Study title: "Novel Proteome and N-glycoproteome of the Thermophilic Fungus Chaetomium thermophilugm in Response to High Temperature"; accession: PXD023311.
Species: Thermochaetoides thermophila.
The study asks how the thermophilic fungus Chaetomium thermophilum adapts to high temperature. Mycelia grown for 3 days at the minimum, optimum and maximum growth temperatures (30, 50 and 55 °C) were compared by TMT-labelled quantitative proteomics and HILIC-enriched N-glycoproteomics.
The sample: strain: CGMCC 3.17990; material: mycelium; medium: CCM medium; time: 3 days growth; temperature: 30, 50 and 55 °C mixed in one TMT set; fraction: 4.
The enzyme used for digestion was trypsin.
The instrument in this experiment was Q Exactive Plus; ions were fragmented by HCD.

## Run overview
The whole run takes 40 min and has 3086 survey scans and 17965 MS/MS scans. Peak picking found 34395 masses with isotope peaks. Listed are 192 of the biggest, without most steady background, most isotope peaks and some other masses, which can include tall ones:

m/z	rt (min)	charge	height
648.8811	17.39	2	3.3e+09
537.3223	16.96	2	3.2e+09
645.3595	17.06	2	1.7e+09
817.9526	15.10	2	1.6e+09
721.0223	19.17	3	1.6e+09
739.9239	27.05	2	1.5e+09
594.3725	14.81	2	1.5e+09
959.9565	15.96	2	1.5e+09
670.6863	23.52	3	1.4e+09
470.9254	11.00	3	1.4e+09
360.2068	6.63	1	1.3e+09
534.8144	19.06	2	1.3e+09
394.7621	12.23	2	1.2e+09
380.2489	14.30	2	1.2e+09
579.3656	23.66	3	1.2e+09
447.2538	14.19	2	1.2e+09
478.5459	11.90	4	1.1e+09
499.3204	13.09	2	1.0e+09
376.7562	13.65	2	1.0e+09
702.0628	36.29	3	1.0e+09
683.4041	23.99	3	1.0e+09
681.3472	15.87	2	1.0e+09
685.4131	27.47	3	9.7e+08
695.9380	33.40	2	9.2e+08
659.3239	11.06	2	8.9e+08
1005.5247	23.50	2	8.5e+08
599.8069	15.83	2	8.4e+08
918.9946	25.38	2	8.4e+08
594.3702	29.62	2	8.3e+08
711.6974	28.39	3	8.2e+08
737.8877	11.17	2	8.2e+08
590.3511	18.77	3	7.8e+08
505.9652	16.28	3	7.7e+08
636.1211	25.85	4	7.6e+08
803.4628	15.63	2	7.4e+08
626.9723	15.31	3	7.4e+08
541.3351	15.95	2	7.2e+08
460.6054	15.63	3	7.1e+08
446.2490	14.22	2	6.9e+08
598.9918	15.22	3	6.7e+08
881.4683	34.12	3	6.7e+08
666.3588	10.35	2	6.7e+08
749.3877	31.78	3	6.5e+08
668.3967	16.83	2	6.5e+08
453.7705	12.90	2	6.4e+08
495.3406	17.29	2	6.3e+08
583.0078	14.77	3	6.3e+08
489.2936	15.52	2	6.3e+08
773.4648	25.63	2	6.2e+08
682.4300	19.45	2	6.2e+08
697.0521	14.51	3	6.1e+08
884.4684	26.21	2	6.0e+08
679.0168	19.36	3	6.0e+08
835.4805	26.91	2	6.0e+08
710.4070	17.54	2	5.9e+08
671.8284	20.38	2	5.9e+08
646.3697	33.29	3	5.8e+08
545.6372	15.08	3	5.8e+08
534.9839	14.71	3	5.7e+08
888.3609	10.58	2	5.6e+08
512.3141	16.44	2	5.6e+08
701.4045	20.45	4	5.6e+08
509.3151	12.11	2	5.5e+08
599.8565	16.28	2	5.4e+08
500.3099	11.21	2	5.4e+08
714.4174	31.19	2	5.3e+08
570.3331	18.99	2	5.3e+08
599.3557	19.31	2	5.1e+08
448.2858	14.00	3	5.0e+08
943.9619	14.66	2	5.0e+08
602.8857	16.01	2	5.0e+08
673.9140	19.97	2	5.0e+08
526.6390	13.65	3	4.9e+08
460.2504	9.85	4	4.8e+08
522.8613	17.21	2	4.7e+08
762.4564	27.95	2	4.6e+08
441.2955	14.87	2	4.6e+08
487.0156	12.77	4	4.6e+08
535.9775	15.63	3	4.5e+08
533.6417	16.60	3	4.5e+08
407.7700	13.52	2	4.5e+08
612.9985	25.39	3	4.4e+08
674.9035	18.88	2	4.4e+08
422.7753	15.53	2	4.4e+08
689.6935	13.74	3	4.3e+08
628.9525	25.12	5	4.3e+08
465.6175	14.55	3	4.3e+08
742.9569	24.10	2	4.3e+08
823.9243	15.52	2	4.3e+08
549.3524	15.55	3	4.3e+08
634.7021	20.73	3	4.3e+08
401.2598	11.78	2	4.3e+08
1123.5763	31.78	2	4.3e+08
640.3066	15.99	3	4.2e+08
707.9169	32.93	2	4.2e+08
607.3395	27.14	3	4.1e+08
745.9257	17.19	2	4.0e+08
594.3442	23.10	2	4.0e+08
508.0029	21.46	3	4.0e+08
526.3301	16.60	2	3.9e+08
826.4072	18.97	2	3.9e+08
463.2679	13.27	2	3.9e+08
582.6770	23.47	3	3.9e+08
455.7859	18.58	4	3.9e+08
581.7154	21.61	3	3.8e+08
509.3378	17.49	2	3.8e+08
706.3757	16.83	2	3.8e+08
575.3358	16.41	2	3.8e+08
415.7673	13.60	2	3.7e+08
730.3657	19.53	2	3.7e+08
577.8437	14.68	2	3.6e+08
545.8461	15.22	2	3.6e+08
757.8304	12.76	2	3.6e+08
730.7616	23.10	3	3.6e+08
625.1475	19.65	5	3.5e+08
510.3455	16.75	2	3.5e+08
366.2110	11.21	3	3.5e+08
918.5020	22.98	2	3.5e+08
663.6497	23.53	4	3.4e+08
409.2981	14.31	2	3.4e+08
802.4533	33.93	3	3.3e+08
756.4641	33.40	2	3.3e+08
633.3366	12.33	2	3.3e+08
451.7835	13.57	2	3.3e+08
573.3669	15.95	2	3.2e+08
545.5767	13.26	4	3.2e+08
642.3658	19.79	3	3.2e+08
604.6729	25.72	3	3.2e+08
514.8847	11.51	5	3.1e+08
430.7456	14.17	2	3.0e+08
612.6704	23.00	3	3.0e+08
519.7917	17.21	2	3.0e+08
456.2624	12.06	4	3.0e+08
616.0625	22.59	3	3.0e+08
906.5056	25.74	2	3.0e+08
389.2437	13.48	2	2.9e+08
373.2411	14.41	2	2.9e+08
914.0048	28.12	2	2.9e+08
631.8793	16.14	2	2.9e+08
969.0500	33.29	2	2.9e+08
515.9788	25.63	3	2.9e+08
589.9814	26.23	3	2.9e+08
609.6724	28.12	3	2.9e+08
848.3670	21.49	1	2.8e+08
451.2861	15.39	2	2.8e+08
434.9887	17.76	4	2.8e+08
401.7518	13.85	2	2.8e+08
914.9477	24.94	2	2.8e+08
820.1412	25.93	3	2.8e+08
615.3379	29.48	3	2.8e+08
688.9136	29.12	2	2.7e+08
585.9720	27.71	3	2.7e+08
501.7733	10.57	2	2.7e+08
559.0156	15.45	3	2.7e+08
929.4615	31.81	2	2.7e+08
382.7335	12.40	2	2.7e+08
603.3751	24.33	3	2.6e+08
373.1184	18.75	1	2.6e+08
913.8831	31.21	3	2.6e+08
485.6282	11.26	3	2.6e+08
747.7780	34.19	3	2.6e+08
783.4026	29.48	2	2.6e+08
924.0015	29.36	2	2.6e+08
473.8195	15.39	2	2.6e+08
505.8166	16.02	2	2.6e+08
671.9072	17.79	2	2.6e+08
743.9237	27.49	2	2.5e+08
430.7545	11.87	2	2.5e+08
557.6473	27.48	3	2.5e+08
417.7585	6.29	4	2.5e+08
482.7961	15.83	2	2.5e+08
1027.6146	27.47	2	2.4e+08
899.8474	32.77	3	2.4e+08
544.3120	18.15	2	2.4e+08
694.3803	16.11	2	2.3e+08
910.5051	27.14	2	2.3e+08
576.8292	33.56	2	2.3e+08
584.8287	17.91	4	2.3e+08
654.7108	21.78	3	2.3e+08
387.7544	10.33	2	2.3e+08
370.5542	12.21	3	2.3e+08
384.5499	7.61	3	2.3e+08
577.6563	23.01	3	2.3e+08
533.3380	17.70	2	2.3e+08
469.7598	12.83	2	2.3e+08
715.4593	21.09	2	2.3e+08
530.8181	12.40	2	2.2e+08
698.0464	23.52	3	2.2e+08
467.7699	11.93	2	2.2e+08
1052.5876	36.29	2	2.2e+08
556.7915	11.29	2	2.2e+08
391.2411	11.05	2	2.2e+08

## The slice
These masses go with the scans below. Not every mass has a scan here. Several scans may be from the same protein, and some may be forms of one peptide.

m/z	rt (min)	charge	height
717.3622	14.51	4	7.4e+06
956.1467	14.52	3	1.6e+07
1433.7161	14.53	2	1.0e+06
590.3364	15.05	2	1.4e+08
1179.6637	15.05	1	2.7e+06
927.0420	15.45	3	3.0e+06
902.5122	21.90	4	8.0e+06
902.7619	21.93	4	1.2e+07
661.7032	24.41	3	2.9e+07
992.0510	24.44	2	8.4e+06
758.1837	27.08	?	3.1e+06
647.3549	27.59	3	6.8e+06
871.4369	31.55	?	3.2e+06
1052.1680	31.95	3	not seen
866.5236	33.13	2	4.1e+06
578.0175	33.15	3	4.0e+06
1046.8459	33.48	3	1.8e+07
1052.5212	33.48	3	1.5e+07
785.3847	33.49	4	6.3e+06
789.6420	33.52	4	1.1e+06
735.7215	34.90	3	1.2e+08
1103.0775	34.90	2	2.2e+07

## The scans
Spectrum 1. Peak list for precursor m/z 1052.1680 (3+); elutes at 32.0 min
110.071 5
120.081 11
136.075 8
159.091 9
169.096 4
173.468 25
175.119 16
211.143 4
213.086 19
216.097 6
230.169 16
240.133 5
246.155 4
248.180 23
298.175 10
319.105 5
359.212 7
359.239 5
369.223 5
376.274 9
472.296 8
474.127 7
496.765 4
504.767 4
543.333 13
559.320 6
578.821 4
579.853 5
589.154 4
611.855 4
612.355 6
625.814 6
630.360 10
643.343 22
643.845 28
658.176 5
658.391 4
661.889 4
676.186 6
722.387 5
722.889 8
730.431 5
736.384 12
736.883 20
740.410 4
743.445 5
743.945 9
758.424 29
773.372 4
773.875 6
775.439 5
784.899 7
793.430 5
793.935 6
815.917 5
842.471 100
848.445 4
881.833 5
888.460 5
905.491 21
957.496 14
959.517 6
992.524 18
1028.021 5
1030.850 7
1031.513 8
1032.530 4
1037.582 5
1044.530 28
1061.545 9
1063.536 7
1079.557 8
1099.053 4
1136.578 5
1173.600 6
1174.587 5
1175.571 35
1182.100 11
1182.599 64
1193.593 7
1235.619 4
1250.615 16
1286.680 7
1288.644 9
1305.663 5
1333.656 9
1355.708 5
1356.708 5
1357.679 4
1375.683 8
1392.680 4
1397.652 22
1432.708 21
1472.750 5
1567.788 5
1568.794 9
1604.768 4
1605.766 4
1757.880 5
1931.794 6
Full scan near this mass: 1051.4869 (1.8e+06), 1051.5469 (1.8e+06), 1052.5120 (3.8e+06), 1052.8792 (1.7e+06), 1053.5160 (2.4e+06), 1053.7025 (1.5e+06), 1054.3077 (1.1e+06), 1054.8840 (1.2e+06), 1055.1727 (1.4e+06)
Best match: (tmt)-ELASQFSSGGGM(ox)PDIGSLMSDPSVAELAR [very likely, 90%]
Protein: Small glutamine-rich tetratricopeptide repeat-containing protein 2-like protein (CTHT_0031300, G0S4K2, Chaetomium thermophilum)
Matched peaks:
  120.081 imm F
  175.119 y1
  213.086 int. PD
  216.097 int. SQ
  230.169 intact tag
  246.155 y2
  319.105 int. GGGM(ox)
  359.212 b1
  359.239 y3
  472.296 b2
  543.333 b3
  559.320 y5
  612.355 b4-H2O
  630.360 b4
  658.391 y6
  730.431 a5
  740.410 b5-H2O
  758.424 b5
  842.471 y8
  888.460 b6-NH3
  905.491 b6
  957.496 y9
  992.524 b7
  1030.850 precursor-CH4SO^3+
  1044.530 y10
  1061.545 b8-H2O
  1079.557 b8
  1136.578 b9
  1175.571 y11
  1193.593 b10
  1250.615 b11
  1288.644 y12
  1333.656 b12-CH4SO
  1357.679 y13-H2O
  1375.683 y13
  1397.652 b12
  1432.708 y14
  1757.880 y17

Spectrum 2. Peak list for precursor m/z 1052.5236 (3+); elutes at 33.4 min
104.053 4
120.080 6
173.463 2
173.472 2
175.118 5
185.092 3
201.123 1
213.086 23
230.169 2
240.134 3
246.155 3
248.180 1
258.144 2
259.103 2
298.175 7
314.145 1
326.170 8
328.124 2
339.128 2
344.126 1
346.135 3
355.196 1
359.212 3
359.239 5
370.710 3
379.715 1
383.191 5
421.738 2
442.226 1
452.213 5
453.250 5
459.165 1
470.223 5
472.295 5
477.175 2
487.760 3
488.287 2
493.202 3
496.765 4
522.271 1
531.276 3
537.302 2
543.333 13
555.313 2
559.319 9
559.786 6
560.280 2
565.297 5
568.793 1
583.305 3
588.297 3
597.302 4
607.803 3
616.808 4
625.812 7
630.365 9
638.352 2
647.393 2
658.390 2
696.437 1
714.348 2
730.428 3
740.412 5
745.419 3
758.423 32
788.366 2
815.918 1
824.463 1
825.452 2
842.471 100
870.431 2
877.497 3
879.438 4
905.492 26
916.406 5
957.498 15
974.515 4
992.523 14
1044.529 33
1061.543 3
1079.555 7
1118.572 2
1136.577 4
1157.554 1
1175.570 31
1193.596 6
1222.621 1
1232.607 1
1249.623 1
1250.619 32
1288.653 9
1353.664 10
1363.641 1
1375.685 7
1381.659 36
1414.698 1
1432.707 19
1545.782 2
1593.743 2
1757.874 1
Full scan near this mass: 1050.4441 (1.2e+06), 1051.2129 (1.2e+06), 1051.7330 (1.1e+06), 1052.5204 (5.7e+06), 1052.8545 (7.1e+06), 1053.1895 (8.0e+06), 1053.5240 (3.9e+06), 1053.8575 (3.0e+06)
Best match: (tmt)-ELASQFSSGGGM(ox)PDIGSLMSDPSVAELAR as its M+1 isotope [very likely, 90%]
Protein: Small glutamine-rich tetratricopeptide repeat-containing protein 2-like protein (CTHT_0031300, G0S4K2, Chaetomium thermophilum)
Matched peaks:
  104.053 imm M
  120.080 imm F
  175.118 y1
  185.092 int. PS
  201.123 int. SL
  213.086 int. PD
  230.169 intact tag
  240.134 int. IGS-H2O
  246.155 y2
  258.144 int. IGS
  259.103 int. SGGG
  326.170 int. PDI
  355.196 int. PSVA
  359.212 b1
  359.239 y3
  383.191 int. PDIG
  421.738 y8^2+
  470.223 int. PDIGS
  472.295 b2
  543.333 b3
  559.319 y5
  583.305 int. PDIGSL
  630.365 b4
  658.390 y6
  730.428 a5
  740.412 b5-H2O
  745.419 y7
  758.423 b5
  824.463 y8-H2O
  825.452 y8-NH3
  842.471 y8
  870.431 y17-H2O^2+
  877.497 a6
  879.438 y17^2+
  905.492 b6
  957.498 y9
  974.515 b7-H2O
  992.523 b7
  1044.529 y10
  1061.543 b8-H2O
  1079.555 b8
  1118.572 b9-H2O
  1136.577 b9
  1157.554 y11-H2O
  1175.570 y11
  1193.596 b10
  1222.621 a11
  1232.607 b11-H2O
  1250.619 b11
  1288.653 y12
  1375.685 y13
  1414.698 y14-H2O
  1432.707 y14
  1545.782 y15
  1757.874 y17

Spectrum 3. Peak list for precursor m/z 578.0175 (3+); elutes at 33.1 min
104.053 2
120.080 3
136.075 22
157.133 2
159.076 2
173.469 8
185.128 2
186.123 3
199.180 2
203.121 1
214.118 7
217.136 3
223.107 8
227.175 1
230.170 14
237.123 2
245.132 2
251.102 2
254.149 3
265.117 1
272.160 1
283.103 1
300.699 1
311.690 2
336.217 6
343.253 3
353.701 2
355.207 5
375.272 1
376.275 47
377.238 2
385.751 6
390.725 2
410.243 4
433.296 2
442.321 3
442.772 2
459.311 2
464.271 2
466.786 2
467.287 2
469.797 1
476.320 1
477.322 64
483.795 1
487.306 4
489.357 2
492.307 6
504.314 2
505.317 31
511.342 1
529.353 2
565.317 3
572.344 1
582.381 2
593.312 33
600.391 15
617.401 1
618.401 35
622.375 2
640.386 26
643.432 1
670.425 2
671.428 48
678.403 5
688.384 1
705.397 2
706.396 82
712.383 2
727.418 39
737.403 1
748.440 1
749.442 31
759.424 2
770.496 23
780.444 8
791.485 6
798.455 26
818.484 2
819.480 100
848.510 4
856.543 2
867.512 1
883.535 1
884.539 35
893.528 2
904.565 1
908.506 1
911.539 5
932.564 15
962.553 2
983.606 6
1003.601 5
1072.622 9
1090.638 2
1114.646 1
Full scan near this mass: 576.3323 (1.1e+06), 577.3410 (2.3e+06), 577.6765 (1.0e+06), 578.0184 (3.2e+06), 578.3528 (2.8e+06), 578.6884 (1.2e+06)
Best match: (tmt)-LVSAAVNVMLEK(tmt) [near certain, 99%]
Protein: Uncharacterized protein (CTHT_0034160, G0S647, Chaetomium thermophilum)
Matched peaks:
  104.053 imm M
  230.170 intact tag
  300.699 y3-H2O^2+
  343.253 b1
  376.275 y1
  442.321 b2
  487.306 y2-H2O
  505.317 y2
  511.342 b3-H2O
  529.353 b3
  572.344 precursor-NH3^3+
  582.381 b4-H2O
  600.391 b4
  618.401 y3
  643.432 a5
  671.428 b5
  749.442 y4
  770.496 b6
  848.510 y5
  856.543 a7
  867.512 b7-NH3
  884.539 b7
  962.553 y6
  983.606 b8
  1114.646 b9
Likely also present: (tmt)-FSELLLASYTK(tmt) (3+, m/z 577.34): b2 464.271, y2 477.322, b3 593.312, y3 640.386, b4 706.396, y4 727.418, y5 798.455, b5 819.480, y6 911.539, b6 932.564, b7 1003.601, b8 1090.638

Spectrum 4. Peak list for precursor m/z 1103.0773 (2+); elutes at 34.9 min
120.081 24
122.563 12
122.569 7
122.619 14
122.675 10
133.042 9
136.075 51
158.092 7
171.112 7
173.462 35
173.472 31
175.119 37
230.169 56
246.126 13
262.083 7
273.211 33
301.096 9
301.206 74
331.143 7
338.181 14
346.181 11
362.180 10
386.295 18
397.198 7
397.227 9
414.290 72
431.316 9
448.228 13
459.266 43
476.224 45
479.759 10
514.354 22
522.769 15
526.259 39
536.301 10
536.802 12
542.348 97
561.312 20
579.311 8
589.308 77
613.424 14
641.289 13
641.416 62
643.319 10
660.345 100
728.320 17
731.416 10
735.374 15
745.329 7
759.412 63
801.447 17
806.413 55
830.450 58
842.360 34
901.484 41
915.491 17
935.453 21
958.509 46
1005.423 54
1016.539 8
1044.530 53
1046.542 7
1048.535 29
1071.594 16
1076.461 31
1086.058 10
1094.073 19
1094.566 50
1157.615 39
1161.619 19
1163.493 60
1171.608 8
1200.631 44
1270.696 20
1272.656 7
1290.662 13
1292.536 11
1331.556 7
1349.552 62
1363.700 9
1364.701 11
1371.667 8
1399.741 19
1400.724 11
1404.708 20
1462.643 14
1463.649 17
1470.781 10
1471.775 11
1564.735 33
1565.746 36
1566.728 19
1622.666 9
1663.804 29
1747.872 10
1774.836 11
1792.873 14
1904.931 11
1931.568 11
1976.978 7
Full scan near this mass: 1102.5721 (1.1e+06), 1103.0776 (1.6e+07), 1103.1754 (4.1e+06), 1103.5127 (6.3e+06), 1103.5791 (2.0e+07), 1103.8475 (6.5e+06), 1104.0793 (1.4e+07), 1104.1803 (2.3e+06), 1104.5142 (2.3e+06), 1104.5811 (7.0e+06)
Best match: (tmt)-ALQVC(cam)NEIIEAFELGNR [near certain, 99%]
Protein: Alpha-mannosidase (CTHT_0067100, G0SGP6, Chaetomium thermophilum)
Matched peaks:
  120.081 imm F
  133.042 imm C(cam)
  158.092 y1-NH3
  171.112 int. LG
  175.119 y1
  230.169 intact tag
  273.211 a1
  301.206 b1
  346.181 y3
  386.295 a2
  414.290 b2
  459.266 y4
  514.354 a3
  542.348 b3
  613.424 a4
  641.416 b4
  735.374 y6
  801.447 b5
  806.413 y7
  915.491 b6
  935.453 y8
  1016.539 a7
  1044.530 b7
  1048.535 y9
  1094.073 precursor-H2O^2+
  1094.566 precursor-NH3^2+
  1157.615 b8
  1161.619 y10
  1270.696 b9
  1272.656 y11-H2O
  1290.662 y11
  1399.741 b10
  1404.708 y12
  1470.781 b11
  1471.775 b11 13C
  1564.735 y13
  1565.746 y13 13C
  1663.804 y14
  1774.836 y15-NH3
  1904.931 y16

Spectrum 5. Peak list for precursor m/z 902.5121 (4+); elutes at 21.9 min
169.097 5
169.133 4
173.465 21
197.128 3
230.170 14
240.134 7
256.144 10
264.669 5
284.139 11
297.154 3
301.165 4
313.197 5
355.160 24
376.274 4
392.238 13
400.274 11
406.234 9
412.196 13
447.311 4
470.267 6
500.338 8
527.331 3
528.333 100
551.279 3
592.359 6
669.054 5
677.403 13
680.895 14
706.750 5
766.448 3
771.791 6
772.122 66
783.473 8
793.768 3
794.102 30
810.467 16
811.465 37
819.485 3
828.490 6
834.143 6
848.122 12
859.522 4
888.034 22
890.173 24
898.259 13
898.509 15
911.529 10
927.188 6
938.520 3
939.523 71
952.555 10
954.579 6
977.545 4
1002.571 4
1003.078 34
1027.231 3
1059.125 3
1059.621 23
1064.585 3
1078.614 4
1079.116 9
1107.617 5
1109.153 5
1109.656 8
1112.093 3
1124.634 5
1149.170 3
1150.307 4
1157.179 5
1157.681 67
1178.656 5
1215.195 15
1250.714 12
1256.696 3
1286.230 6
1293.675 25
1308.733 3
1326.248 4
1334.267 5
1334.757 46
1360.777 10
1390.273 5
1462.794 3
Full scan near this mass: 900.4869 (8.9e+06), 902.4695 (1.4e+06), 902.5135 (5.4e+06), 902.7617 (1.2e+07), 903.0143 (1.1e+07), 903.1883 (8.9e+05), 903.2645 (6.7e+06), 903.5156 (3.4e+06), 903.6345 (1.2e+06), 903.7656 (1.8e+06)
Best match: (tmt)-GLQPWQPAADPVITEGK(tmt)PNK(tmt)DTEAK(tmt) [near certain, 99%]
Protein: Uncharacterized protein (CTHT_0034160, G0S647, Chaetomium thermophilum)
Matched peaks:
  169.097 int. PA
  169.133 int. PV-CO
  197.128 int. PV
  230.170 intact tag
  240.134 int. PAA
  256.144 int. PW-CO
  284.139 int. PW
  297.154 int. QPA
  355.160 int. PAAD
  376.274 y1
  400.274 b2
  412.196 int. QPW
  447.311 y2
  500.338 a3
  528.333 b3
  551.279 int. PAADPV
  592.359 y10^3+
  669.054 y12^3+
  677.403 y4
  680.895 y8^2+
  706.750 y13^3+
  772.122 y15^3+
  783.473 a5
  810.467 y16^3+
  811.465 b5
  834.143 y17^3+
  859.522 y9^2+
  888.034 y10^2+
  890.173 y19^3+
  898.259 precursor-NH3^4+
  898.509 precursor-NH3^4+ 13C
  911.529 a6
  939.523 b6
  952.555 y11^2+
  977.545 b21^3+
  1003.078 y12^2+
  1027.231 y22^3+
  1059.621 y13^2+
  1107.617 b8
  1109.153 y14^2+
  1109.656 y14^2+ 13C
  1149.170 y15-NH3^2+
  1157.681 y15^2+
  1178.656 b9
  1215.195 y16^2+
  1250.714 y17^2+
  1286.230 y18^2+
  1293.675 b10
  1326.248 y19-NH3^2+
  1334.757 y19^2+
  1360.777 y8
  1390.273 y20-NH3^2+

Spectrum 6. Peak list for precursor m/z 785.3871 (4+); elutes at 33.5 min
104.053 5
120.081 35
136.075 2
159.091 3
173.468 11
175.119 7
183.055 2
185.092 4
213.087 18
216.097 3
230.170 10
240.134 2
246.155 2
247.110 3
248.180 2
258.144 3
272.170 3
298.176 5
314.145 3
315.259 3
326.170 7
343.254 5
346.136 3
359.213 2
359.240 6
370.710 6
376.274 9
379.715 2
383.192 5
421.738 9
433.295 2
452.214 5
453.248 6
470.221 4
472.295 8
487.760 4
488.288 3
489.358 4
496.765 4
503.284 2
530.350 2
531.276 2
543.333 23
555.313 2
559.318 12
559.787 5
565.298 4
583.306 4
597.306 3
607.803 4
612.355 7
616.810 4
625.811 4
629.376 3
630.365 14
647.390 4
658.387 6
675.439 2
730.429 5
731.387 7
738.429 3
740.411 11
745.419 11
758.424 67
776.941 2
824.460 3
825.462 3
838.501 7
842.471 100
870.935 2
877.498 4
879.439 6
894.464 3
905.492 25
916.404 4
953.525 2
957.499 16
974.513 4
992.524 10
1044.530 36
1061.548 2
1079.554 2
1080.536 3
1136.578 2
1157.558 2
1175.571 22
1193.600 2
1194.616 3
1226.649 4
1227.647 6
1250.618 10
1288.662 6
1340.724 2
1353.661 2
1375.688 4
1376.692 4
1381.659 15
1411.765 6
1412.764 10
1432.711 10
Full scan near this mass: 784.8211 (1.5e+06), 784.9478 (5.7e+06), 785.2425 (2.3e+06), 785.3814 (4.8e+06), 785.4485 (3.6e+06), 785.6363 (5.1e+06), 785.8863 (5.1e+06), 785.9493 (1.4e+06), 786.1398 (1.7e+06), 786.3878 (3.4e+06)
Compared with scan 1, the neutral mass is about 15.96 Da lighter. Recurring here: that scan's y6, y8, y9, y10, y11, y12, y13 and y14. Shifted by that mass: that scan's b12 to 1381.659.
Best match: (tmt)-ELASQFSSGGGMPDIGSLMSDPSVAELAR [near certain, 99%]
Protein: Small glutamine-rich tetratricopeptide repeat-containing protein 2-like protein (CTHT_0031300, G0S4K2, Chaetomium thermophilum)
Matched peaks:
  104.053 imm M
  120.081 imm F
  175.119 y1
  185.092 int. PS
  213.087 int. PD
  216.097 int. SQ
  230.170 intact tag
  240.134 int. IGS-H2O
  246.155 y2
  258.144 int. IGS
  326.170 int. PDI
  359.213 b1
  359.240 y3
  383.192 int. PDIG
  421.738 y8^2+
  470.221 int. PDIGS
  472.295 b2
  543.333 b3
  559.318 y5
  583.306 int. PDIGSL
  612.355 b4-H2O
  630.365 b4
  658.387 y6
  730.429 a5
  740.411 b5-H2O
  745.419 y7
  758.424 b5
  824.460 y8-H2O
  842.471 y8
  877.498 a6
  879.439 y17^2+
  905.492 b6
  957.499 y9
  974.513 b7-H2O
  992.524 b7
  1044.530 y10
  1061.548 b8-H2O
  1079.554 b8
  1136.578 b9
  1157.558 y11-H2O
  1175.571 y11
  1193.600 b10
  1250.618 b11
  1288.662 y12
  1353.661 a12
  1375.688 y13
  1376.692 y13 13C
  1381.659 b12
  1432.711 y14

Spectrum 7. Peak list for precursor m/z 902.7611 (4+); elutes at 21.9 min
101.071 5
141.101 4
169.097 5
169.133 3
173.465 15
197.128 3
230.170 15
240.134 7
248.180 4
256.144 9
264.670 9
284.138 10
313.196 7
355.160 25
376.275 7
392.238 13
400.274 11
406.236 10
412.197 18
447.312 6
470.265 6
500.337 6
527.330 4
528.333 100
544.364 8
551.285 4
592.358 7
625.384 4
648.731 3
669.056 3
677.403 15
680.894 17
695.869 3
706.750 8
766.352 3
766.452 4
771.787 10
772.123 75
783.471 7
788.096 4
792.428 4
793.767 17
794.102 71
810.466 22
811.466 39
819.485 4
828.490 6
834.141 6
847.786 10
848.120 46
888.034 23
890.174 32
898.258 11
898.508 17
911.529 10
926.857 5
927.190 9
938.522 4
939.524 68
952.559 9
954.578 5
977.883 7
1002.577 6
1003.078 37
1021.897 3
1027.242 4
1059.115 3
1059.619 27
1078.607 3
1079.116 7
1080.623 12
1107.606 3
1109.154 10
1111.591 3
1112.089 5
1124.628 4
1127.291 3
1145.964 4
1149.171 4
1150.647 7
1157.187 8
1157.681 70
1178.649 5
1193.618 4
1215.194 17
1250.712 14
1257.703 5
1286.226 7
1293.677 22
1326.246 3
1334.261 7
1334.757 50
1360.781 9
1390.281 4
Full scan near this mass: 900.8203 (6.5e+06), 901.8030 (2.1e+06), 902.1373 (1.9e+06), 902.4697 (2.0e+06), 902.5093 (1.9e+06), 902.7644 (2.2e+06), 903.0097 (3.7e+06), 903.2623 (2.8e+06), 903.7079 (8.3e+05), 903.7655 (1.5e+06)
Best match: (tmt)-GLQPWQPAADPVITEGK(tmt)PNK(tmt)DTEAK(tmt) as its M+1 isotope [near certain, 99%]
Protein: Uncharacterized protein (CTHT_0034160, G0S647, Chaetomium thermophilum)
Matched peaks:
  101.071 imm Q
  141.101 int. PA-CO
  169.097 int. PA
  169.133 int. PV-CO
  197.128 int. PV
  230.170 intact tag
  240.134 int. PAA
  256.144 int. PW-CO
  284.138 int. PW
  355.160 int. PAAD
  376.275 y1
  400.274 b2
  412.197 int. QPW
  447.312 y2
  500.337 a3
  528.333 b3
  551.285 int. PAADPV
  592.358 y10^3+
  625.384 b4
  669.056 y12^3+
  677.403 y4
  680.894 y8^2+
  706.750 y13^3+
  772.123 y15^3+
  783.471 a5
  792.428 y5
  810.466 y16^3+
  811.466 b5
  834.141 y17^3+
  888.034 y10^2+
  890.174 y19^3+
  898.258 precursor-NH3^4+
  898.508 precursor-NH3^4+ 13C
  911.529 a6
  939.524 b6
  952.559 y11^2+
  1003.078 y12^2+
  1027.242 y22^3+
  1059.619 y13^2+
  1107.606 b8
  1109.154 y14^2+
  1149.171 y15-NH3^2+
  1150.647 a9
  1157.681 y15^2+
  1178.649 b9
  1215.194 y16^2+
  1250.712 y17^2+
  1286.226 y18^2+
  1293.677 b10
  1326.246 y19-NH3^2+
  1334.757 y19^2+
  1360.781 y8
  1390.281 y20-NH3^2+

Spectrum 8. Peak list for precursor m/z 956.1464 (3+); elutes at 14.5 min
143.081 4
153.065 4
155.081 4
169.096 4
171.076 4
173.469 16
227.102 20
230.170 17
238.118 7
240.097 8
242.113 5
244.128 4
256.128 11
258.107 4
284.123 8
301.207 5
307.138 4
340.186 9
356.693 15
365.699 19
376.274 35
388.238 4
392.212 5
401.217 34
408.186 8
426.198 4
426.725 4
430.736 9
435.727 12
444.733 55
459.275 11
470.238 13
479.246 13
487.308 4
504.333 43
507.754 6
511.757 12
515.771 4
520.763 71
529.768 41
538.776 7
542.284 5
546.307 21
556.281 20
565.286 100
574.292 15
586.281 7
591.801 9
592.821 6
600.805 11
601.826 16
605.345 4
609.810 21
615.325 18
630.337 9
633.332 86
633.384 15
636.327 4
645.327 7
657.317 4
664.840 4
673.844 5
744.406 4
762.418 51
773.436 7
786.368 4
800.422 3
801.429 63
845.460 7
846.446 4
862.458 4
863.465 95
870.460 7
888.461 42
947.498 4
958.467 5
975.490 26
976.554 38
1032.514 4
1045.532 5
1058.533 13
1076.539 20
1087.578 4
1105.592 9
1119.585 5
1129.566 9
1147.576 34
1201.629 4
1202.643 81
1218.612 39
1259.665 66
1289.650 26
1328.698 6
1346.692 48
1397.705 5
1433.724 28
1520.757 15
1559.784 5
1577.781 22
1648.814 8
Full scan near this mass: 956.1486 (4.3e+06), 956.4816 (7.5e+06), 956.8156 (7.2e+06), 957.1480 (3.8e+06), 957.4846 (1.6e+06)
Best match: (tmt)-ASASSPASSTAAAGSSSGPELTEEQK(tmt) [near certain, 99%]
Protein: Small glutamine-rich tetratricopeptide repeat-containing protein 2-like protein (CTHT_0031300, G0S4K2, Chaetomium thermophilum)
Matched peaks:
  143.081 int. AA
  155.081 int. GP
  169.096 int. PA
  227.102 int. PE
  230.170 intact tag
  238.118 int. SPA-H2O
  240.097 int. EQ-H2O
  242.113 int. SGP
  244.128 int. TAA
  256.128 int. SPA
  258.107 int. EQ
  284.123 int. GPE
  301.207 b1
  340.186 int. PEL
  376.274 y1
  388.238 b2
  459.275 b3
  487.308 y2-NH3
  504.333 y2
  546.307 b4
  592.821 y8-H2O^2+
  601.826 y8^2+
  615.325 b5-H2O
  630.337 y9^2+
  664.840 y10-H2O^2+
  744.406 y4-H2O
  762.418 y4
  773.436 a7
  801.429 b7
  845.460 y5-H2O
  846.446 y5-NH3
  863.465 y5
  888.461 b8
  947.498 a9
  975.490 b9
  976.554 y6
  1058.533 b10-H2O
  1076.539 b10
  1087.578 y7-H2O
  1105.592 y7
  1119.585 a11
  1129.566 b11-H2O
  1147.576 b11
  1202.643 y8
  1218.612 b12
  1259.665 y9
  1289.650 b13
  1328.698 y10-H2O
  1433.724 precursor^2+
  1559.784 y13-H2O
  1577.781 y13
  1648.814 y14

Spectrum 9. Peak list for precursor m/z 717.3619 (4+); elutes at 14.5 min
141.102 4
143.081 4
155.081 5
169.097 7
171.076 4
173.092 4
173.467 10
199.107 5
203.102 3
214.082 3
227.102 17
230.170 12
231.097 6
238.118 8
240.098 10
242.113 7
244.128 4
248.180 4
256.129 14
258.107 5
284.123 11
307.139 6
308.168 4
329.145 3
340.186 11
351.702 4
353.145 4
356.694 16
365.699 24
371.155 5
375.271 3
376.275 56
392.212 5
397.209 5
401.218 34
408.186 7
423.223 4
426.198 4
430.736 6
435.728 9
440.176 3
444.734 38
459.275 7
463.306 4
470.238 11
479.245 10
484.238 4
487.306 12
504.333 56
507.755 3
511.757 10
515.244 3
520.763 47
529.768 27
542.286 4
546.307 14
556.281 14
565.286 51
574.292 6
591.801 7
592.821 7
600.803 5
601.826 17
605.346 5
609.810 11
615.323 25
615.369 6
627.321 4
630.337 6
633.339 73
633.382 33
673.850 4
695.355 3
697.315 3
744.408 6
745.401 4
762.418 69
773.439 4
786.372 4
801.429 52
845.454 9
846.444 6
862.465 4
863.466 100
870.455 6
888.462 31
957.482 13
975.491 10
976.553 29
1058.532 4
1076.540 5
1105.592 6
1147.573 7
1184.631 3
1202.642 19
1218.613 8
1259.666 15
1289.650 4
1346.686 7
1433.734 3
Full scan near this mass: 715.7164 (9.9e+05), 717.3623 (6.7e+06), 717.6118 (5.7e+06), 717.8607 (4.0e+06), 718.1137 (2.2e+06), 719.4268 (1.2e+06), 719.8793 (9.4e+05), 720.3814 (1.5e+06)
The same neutral mass as scan 8, at another charge and at about the same time. Shared peaks include that scan's y4, y5, y6, y7, y8, y8^2+, y9 and y9^2+.
Best match: (tmt)-ASASSPASSTAAAGSSSGPELTEEQK(tmt) [near certain, 99%]
Protein: Small glutamine-rich tetratricopeptide repeat-containing protein 2-like protein (CTHT_0031300, G0S4K2, Chaetomium thermophilum)
Matched peaks:
  141.102 int. PA-CO
  143.081 int. AA
  155.081 int. GP
  169.097 int. PA
  173.092 int. TA
  199.107 int. PE-CO
  203.102 int. TE-CO
  227.102 int. PE
  230.170 intact tag
  231.097 int. TE
  238.118 int. SPA-H2O
  240.098 int. EQ-H2O
  242.113 int. SGP
  244.128 int. TAA
  256.129 int. SPA
  258.107 int. EQ
  284.123 int. GPE
  329.145 int. SSGP
  340.186 int. PEL
  371.155 int. SGPE
  376.275 y1
  397.209 int. GPEL
  459.275 b3
  487.306 y2-NH3
  504.333 y2
  515.244 int. PASSTA
  546.307 b4
  592.821 y8-H2O^2+
  601.826 y8^2+
  605.346 a5
  615.323 b5-H2O
  615.369 y3-H2O
  630.337 y9^2+
  633.339 b5
  633.382 y3
  673.850 y10^2+
  744.408 y4-H2O
  762.418 y4
  773.439 a7
  801.429 b7
  845.454 y5-H2O
  846.444 y5-NH3
  863.466 y5
  870.455 b8-H2O
  888.462 b8
  957.482 b9-H2O
  975.491 b9
  976.553 y6
  1058.532 b10-H2O
  1076.540 b10
  1105.592 y7
  1147.573 b11
  1184.631 y8-H2O
  1202.642 y8
  1218.613 b12
  1259.666 y9
  1289.650 b13

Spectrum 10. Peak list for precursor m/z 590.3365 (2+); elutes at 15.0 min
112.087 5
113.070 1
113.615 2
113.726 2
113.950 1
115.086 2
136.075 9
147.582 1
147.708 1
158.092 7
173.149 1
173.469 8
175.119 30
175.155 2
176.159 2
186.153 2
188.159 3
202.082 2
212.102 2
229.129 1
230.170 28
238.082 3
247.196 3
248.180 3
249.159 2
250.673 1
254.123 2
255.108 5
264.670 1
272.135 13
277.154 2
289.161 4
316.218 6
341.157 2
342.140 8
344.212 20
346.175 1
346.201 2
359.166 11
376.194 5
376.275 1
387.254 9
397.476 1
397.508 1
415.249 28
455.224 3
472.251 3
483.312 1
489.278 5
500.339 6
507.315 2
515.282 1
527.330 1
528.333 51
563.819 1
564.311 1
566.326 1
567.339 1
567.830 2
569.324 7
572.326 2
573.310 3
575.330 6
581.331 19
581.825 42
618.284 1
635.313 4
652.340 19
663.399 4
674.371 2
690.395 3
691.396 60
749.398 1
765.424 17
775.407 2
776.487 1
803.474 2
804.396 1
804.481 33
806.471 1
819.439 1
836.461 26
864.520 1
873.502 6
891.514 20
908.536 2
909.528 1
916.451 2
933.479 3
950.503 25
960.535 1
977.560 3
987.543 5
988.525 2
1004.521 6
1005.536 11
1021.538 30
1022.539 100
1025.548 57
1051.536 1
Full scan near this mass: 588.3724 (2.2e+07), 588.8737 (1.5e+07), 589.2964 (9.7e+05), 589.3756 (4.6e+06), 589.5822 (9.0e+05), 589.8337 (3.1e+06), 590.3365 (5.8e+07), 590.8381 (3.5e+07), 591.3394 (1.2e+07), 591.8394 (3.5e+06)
Best match: (tmt)-NAIYLSNR [near certain, 99%]
Protein: Small glutamine-rich tetratricopeptide repeat-containing protein 2-like protein (CTHT_0031300, G0S4K2, Chaetomium thermophilum)
Matched peaks:
  112.087 imm R-NH3
  136.075 imm Y
  158.092 y1-NH3
  175.119 y1
  202.082 int. SN
  230.170 intact tag
  249.159 int. IY-CO
  272.135 y2-NH3
  277.154 int. IY
  289.161 y2
  316.218 a1
  344.212 b1
  359.166 y3-NH3
  376.194 y3
  387.254 a2
  415.249 b2
  472.251 y4-NH3
  489.278 y4
  500.339 a3
  528.333 b3
  581.331 precursor-H2O^2+
  581.825 precursor-NH3^2+
  635.313 y5-NH3
  652.340 y5
  663.399 a4
  674.371 b4-NH3
  691.396 b4
  765.424 y6
  776.487 a5
  804.481 b5
  819.439 y7-NH3
  836.461 y7
  873.502 b6-H2O
  891.514 b6
  987.543 b7-H2O
  988.525 b7-NH3

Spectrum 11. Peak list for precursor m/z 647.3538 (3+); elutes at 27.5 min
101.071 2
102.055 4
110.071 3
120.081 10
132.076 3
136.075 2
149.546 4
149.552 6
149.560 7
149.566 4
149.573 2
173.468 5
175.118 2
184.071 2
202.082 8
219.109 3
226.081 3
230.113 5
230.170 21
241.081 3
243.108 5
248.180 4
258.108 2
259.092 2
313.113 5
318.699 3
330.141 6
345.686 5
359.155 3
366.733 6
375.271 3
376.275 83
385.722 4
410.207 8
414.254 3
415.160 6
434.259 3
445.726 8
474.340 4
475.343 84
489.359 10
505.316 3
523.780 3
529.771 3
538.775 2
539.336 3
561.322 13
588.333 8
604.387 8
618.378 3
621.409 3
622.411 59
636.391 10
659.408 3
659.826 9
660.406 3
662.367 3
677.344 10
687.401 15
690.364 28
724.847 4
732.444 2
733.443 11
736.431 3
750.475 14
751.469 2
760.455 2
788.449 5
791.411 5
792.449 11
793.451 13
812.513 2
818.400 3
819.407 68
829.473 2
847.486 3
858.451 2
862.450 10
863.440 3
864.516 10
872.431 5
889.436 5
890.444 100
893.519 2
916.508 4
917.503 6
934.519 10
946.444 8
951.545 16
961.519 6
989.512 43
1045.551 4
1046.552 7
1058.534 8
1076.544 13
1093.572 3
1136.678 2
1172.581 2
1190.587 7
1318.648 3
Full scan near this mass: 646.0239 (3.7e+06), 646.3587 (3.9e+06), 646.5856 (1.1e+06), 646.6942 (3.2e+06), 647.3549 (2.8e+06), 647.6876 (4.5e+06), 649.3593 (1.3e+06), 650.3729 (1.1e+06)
Best match: (tmt)-PSFEEAVSNQFVK(tmt) [near certain, 99%]
Protein: Alpha-mannosidase (CTHT_0067100, G0SGP6, Chaetomium thermophilum)
Matched peaks:
  101.071 imm Q
  102.055 imm E
  120.081 imm F
  184.071 int. SN-H2O
  202.082 int. SN
  230.170 intact tag
  241.081 int. EE-H2O
  243.108 int. NQ
  259.092 int. EE
  330.141 int. SNQ
  376.275 y1
  414.254 b2
  475.343 y2
  561.322 b3
  622.411 y3
  662.367 a4
  690.364 b4
  733.443 y4-NH3
  750.475 y4
  791.411 a5
  819.407 b5
  847.486 y5-NH3
  862.450 a6
  864.516 y5
  872.431 b6-H2O
  890.444 b6
  934.519 y6-NH3
  951.545 y6
  961.519 a7
  989.512 b7
  1058.534 b8-H2O
  1076.544 b8
  1172.581 b9-H2O
  1190.587 b9
  1318.648 b10

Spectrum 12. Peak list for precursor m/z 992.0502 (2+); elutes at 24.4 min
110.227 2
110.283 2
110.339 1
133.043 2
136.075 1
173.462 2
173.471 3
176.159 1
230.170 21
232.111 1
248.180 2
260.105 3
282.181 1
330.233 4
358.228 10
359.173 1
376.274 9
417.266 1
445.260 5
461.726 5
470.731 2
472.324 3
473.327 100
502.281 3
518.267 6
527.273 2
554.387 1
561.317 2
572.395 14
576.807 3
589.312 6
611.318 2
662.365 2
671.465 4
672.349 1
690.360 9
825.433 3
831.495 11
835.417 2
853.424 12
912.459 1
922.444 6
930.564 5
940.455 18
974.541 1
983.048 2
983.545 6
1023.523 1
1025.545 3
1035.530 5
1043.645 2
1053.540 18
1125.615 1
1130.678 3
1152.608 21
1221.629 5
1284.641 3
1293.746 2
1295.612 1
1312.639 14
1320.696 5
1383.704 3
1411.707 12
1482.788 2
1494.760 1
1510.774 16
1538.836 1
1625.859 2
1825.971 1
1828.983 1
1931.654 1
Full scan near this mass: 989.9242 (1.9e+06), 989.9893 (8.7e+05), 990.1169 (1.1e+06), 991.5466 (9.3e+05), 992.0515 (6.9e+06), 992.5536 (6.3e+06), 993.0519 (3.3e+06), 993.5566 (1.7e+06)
Best match: (tmt)-QSGSTYSLVC(cam)VVPK(tmt) [near certain, 99%]
Protein: Carbon-sulfur lyase-like protein (CTHT_0051380, G0SDD3, Chaetomium thermophilum)
Matched peaks:
  133.043 imm C(cam)
  136.075 imm Y
  230.170 intact tag
  232.111 int. VC(cam)-CO
  260.105 int. VC(cam)
  330.233 a1
  358.228 b1
  359.173 int. VC(cam)V
  376.274 y1
  417.266 a2
  445.260 b2
  473.327 y2
  502.281 b3
  554.387 y3-H2O
  561.317 a4
  572.395 y3
  589.312 b4
  662.365 a5
  671.465 y4
  672.349 b5-H2O
  690.360 b5
  825.433 a6
  831.495 y5
  835.417 b6-H2O
  853.424 b6
  912.459 a7
  922.444 b7-H2O
  930.564 y6
  940.455 b7
  983.048 precursor-H2O^2+
  983.545 precursor-NH3^2+
  1025.545 a8
  1035.530 b8-H2O
  1043.645 y7
  1053.540 b8
  1130.678 y8
  1152.608 b9
  1284.641 a10
  1293.746 y9
  1295.612 b10-NH3
  1312.639 b10
  1383.704 a11
  1411.707 b11
  1482.788 a12
  1510.774 b12
  1538.836 y12
  1625.859 y13

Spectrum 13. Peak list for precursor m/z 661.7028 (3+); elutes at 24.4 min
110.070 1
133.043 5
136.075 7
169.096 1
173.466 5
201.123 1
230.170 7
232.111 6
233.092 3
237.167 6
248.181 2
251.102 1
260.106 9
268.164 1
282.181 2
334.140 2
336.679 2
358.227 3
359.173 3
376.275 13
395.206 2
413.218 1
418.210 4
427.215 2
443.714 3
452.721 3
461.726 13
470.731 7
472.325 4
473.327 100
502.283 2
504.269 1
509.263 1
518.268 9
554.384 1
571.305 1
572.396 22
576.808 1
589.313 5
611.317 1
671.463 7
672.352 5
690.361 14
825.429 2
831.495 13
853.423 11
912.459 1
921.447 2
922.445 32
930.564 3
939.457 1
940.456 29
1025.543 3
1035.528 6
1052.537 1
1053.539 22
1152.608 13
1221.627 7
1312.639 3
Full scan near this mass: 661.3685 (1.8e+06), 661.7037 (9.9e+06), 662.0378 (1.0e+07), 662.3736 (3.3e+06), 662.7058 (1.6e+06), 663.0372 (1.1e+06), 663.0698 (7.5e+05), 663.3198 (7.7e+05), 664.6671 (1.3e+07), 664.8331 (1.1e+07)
Same neutral mass as scan 12, at another charge and at about the same time. Shared peaks include that scan's b9, b10, y1, y2, y3, y4, y5 and y6.
Best match: (tmt)-QSGSTYSLVC(cam)VVPK(tmt) [near certain, 99%]
Protein: Carbon-sulfur lyase-like protein (CTHT_0051380, G0SDD3, Chaetomium thermophilum)
Matched peaks:
  133.043 imm C(cam)
  136.075 imm Y
  201.123 int. SL
  230.170 intact tag
  232.111 int. VC(cam)-CO
  233.092 int. YS-H2O
  237.167 y2^2+
  251.102 int. YS
  260.106 int. VC(cam)
  358.227 b1
  359.173 int. VC(cam)V
  376.275 y1
  473.327 y2
  502.283 b3
  554.384 y3-H2O
  571.305 b4-H2O
  572.396 y3
  589.313 b4
  671.463 y4
  672.352 b5-H2O
  690.361 b5
  825.429 a6
  831.495 y5
  853.423 b6
  912.459 a7
  922.445 b7-H2O
  930.564 y6
  940.456 b7
  1025.543 a8
  1035.528 b8-H2O
  1053.539 b8
  1152.608 b9
  1312.639 b10

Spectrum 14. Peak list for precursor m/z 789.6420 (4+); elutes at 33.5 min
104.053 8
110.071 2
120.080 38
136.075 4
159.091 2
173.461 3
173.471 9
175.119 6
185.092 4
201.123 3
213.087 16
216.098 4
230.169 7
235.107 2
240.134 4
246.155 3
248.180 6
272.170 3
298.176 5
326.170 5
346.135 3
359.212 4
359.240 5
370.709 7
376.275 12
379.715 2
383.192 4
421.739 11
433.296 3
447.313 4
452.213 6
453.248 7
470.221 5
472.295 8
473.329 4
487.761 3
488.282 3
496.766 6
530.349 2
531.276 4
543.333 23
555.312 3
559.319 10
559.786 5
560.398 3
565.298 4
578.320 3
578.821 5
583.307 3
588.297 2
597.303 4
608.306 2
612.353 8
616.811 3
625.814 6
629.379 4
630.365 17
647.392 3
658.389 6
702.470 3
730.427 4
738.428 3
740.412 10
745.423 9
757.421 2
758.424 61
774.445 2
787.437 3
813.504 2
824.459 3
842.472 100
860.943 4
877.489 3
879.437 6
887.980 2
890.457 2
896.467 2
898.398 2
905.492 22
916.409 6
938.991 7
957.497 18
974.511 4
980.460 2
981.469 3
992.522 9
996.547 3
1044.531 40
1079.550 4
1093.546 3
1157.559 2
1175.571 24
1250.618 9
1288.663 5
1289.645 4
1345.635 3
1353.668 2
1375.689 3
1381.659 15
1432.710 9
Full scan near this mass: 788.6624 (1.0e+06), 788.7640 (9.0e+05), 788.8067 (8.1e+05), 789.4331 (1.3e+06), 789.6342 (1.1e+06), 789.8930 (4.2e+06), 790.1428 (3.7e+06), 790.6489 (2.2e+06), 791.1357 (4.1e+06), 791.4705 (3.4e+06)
Best match: (tmt)-ELASQFSSGGGM(ox)PDIGSLMSDPSVAELAR as its M+1 isotope [very likely, 90%]
Protein: Small glutamine-rich tetratricopeptide repeat-containing protein 2-like protein (CTHT_0031300, G0S4K2, Chaetomium thermophilum)
Matched peaks:
  104.053 imm M
  120.080 imm F
  175.119 y1
  185.092 int. PS
  201.123 int. SL
  213.087 int. PD
  216.098 int. SQ
  230.169 intact tag
  235.107 int. FS
  246.155 y2
  326.170 int. PDI
  359.212 b1
  359.240 y3
  383.192 int. PDIG
  421.739 y8^2+
  470.221 int. PDIGS
  472.295 b2
  488.282 y4
  543.333 b3
  559.319 y5
  583.307 int. PDIGSL
  612.353 b4-H2O
  630.365 b4
  658.389 y6
  730.427 a5
  740.412 b5-H2O
  745.423 y7
  758.424 b5
  824.459 y8-H2O
  842.472 y8
  879.437 y17^2+
  905.492 b6
  957.497 y9
  974.511 b7-H2O
  981.469 y19^2+
  992.522 b7
  1044.531 y10
  1079.550 b8
  1157.559 y11-H2O
  1175.571 y11
  1250.618 b11
  1288.663 y12
  1375.689 y13
  1432.710 y14

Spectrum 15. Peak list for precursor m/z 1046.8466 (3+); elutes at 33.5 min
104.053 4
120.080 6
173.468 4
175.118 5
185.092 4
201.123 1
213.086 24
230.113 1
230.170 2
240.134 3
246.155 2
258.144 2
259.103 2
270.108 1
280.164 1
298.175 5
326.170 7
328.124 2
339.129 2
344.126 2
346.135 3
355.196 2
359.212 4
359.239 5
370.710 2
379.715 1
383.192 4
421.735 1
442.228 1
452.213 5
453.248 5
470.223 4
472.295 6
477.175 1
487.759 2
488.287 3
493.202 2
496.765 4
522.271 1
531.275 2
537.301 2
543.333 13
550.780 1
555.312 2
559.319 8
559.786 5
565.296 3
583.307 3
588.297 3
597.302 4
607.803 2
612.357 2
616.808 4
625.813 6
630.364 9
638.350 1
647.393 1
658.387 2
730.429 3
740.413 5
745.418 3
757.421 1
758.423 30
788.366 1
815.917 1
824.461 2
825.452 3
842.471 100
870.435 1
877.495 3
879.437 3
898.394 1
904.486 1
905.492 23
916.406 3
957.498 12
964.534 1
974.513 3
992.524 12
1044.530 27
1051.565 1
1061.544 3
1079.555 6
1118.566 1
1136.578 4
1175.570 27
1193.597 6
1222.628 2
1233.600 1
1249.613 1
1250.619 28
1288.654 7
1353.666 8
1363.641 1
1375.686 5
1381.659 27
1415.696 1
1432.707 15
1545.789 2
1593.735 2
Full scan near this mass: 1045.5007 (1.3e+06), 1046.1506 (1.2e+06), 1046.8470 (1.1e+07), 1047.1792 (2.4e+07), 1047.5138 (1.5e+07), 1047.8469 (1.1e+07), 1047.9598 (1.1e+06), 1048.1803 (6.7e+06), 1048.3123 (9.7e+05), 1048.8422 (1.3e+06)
The same neutral mass as scan 6, in a different charge state and at about the same time. The peaks in common include scan 6's y8^2+, y9, y10, y11, y12, y13, y14 and y17^2+.
Best match: (tmt)-ELASQFSSGGGMPDIGSLMSDPSVAELAR [near certain, 99%]
Protein: Small glutamine-rich tetratricopeptide repeat-containing protein 2-like protein (CTHT_0031300, G0S4K2, Chaetomium thermophilum)
Matched peaks:
  104.053 imm M
  120.080 imm F
  175.118 y1
  185.092 int. PS
  201.123 int. SL
  213.086 int. PD
  230.170 intact tag
  240.134 int. IGS-H2O
  246.155 y2
  258.144 int. IGS
  259.103 int. SGGG
  280.164 y5^2+
  326.170 int. PDI
  344.126 int. MPD
  355.196 int. PSVA
  359.212 b1
  359.239 y3
  383.192 int. PDIG
  421.735 y8^2+
  470.223 int. PDIGS
  472.295 b2
  488.287 y4
  543.333 b3
  559.319 y5
  583.307 int. PDIGSL
  612.357 b4-H2O
  630.364 b4
  658.387 y6
  730.429 a5
  740.413 b5-H2O
  745.418 y7
  758.423 b5
  824.461 y8-H2O
  825.452 y8-NH3
  842.471 y8
  870.435 y17-H2O^2+
  877.495 a6
  879.437 y17^2+
  905.492 b6
  957.498 y9
  964.534 a7
  974.513 b7-H2O
  992.524 b7
  1044.530 y10
  1051.565 a8
  1061.544 b8-H2O
  1079.555 b8
  1118.566 b9-H2O
  1136.578 b9
  1175.570 y11
  1193.597 b10
  1222.628 a11
  1233.600 b11-NH3
  1250.619 b11
  1288.654 y12
  1353.666 a12
  1363.641 b12-H2O
  1375.686 y13
  1381.659 b12
  1432.707 y14
  1545.789 y15
  1593.735 b14

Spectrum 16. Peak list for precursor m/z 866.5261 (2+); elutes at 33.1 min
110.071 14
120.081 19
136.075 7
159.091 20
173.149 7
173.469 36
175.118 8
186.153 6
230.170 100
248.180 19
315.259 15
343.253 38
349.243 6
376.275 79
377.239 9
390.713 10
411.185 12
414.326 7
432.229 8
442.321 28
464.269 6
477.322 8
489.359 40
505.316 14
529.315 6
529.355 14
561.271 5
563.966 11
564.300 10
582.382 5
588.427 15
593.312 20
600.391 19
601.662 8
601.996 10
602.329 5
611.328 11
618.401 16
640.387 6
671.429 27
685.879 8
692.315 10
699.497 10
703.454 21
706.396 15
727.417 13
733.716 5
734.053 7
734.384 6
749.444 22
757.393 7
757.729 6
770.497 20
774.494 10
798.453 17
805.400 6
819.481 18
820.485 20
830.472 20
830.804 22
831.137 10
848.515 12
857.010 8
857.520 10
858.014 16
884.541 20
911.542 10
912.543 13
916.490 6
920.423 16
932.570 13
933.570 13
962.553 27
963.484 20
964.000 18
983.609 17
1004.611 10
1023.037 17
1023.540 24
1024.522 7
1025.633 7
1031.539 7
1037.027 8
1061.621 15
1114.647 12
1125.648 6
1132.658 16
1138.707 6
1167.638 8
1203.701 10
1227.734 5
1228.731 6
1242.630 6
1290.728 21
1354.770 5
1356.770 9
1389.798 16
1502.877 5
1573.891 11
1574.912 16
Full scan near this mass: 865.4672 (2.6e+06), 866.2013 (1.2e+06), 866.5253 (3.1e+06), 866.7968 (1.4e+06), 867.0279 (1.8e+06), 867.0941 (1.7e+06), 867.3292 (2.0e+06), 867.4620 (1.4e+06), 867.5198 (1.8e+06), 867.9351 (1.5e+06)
The same neutral mass as scan 3, at another charge and at about the same time. Shared peaks include that scan's b8, b9, y1, y2, y3, y4, y5 and y6.
Best match: (tmt)-LVSAAVNVMLEK(tmt) [near certain, 99%]
Protein: Uncharacterized protein (CTHT_0034160, G0S647, Chaetomium thermophilum)
Matched peaks:
  230.170 intact tag
  315.259 a1
  343.253 b1
  376.275 y1
  414.326 a2
  442.321 b2
  505.316 y2
  529.355 b3
  582.382 b4-H2O
  600.391 b4
  618.401 y3
  671.429 b5
  749.444 y4
  770.497 b6
  848.515 y5
  857.520 precursor-H2O^2+
  858.014 precursor-NH3^2+
  884.541 b7
  962.553 y6
  983.609 b8
  1061.621 y7
  1114.647 b9
  1132.658 y8
  1203.701 y9
  1227.734 b10
  1228.731 b10 13C
  1290.728 y10
  1356.770 b11
  1389.798 y11
Likely also present: (tmt)-FSELLLASYTK(tmt) (2+, m/z 865.51): b2 464.269, y2 477.322, b3 593.312, y3 640.387, b4 706.396, y4 727.417, y5 798.453, b5 819.481, y6 911.542, b6 932.570

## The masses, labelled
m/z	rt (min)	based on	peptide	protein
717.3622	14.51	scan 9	(tmt)-ASASSPASSTAAAGSSSGPELTEEQK(tmt)	Small glutamine-rich tetratricopeptide repeat-containing protein 2-like protein (G0S4K2)
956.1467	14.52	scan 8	(tmt)-ASASSPASSTAAAGSSSGPELTEEQK(tmt)	Small glutamine-rich tetratricopeptide repeat-containing protein 2-like protein (G0S4K2)
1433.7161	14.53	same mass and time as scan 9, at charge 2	(tmt)-ASASSPASSTAAAGSSSGPELTEEQK(tmt)	Small glutamine-rich tetratricopeptide repeat-containing protein 2-like protein (G0S4K2)
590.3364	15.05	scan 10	(tmt)-NAIYLSNR	Small glutamine-rich tetratricopeptide repeat-containing protein 2-like protein (G0S4K2)
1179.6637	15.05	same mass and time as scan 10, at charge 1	(tmt)-NAIYLSNR	Small glutamine-rich tetratricopeptide repeat-containing protein 2-like protein (G0S4K2)
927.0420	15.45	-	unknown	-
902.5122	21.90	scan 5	(tmt)-GLQPWQPAADPVITEGK(tmt)PNK(tmt)DTEAK(tmt)	Uncharacterized protein (G0S647)
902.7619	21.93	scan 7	(tmt)-GLQPWQPAADPVITEGK(tmt)PNK(tmt)DTEAK(tmt) as its M+1 isotope	Uncharacterized protein (G0S647)
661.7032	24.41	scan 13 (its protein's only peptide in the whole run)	(tmt)-QSGSTYSLVC(cam)VVPK(tmt)	Carbon-sulfur lyase-like protein (G0SDD3) (rests on one peptide)
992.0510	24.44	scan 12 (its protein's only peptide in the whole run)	(tmt)-QSGSTYSLVC(cam)VVPK(tmt)	Carbon-sulfur lyase-like protein (G0SDD3) (rests on one peptide)
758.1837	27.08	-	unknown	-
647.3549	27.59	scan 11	(tmt)-PSFEEAVSNQFVK(tmt)	Alpha-mannosidase (G0SGP6)
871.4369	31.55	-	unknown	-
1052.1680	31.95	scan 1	(tmt)-ELASQFSSGGGM(ox)PDIGSLMSDPSVAELAR	Small glutamine-rich tetratricopeptide repeat-containing protein 2-like protein (G0S4K2)
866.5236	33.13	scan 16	(tmt)-LVSAAVNVMLEK(tmt)	Uncharacterized protein (G0S647)
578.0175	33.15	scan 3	(tmt)-LVSAAVNVMLEK(tmt)	Uncharacterized protein (G0S647)
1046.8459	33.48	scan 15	(tmt)-ELASQFSSGGGMPDIGSLMSDPSVAELAR	Small glutamine-rich tetratricopeptide repeat-containing protein 2-like protein (G0S4K2)
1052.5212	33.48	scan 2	(tmt)-ELASQFSSGGGM(ox)PDIGSLMSDPSVAELAR as its M+1 isotope	Small glutamine-rich tetratricopeptide repeat-containing protein 2-like protein (G0S4K2)
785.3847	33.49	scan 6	(tmt)-ELASQFSSGGGMPDIGSLMSDPSVAELAR	Small glutamine-rich tetratricopeptide repeat-containing protein 2-like protein (G0S4K2)
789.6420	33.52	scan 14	(tmt)-ELASQFSSGGGM(ox)PDIGSLMSDPSVAELAR as its M+1 isotope	Small glutamine-rich tetratricopeptide repeat-containing protein 2-like protein (G0S4K2)
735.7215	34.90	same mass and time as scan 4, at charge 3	(tmt)-ALQVC(cam)NEIIEAFELGNR	Alpha-mannosidase (G0SGP6)
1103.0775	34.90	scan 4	(tmt)-ALQVC(cam)NEIIEAFELGNR	Alpha-mannosidase (G0SGP6)

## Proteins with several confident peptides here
- Scans 1, 2, 6, 8, 9, 10, 14 and 15: 3 peptides of Small glutamine-rich tetratricopeptide repeat-containing protein 2-like protein (CTHT_0031300, G0S4K2, Chaetomium thermophilum). These scans cover residues 83-108, 144-151 and 318-346 of its 356 residues.
- Scans 3, 5, 7 and 16: 2 peptides of Uncharacterized protein (CTHT_0034160, G0S647, Chaetomium thermophilum). These scans cover residues 233-257 and 572-583 of its 686 residues.
- Scans 4 and 11: 2 peptides of Alpha-mannosidase (CTHT_0067100, G0SGP6, Chaetomium thermophilum). These scans cover residues 78-90 and 237-253 of its 1079 residues.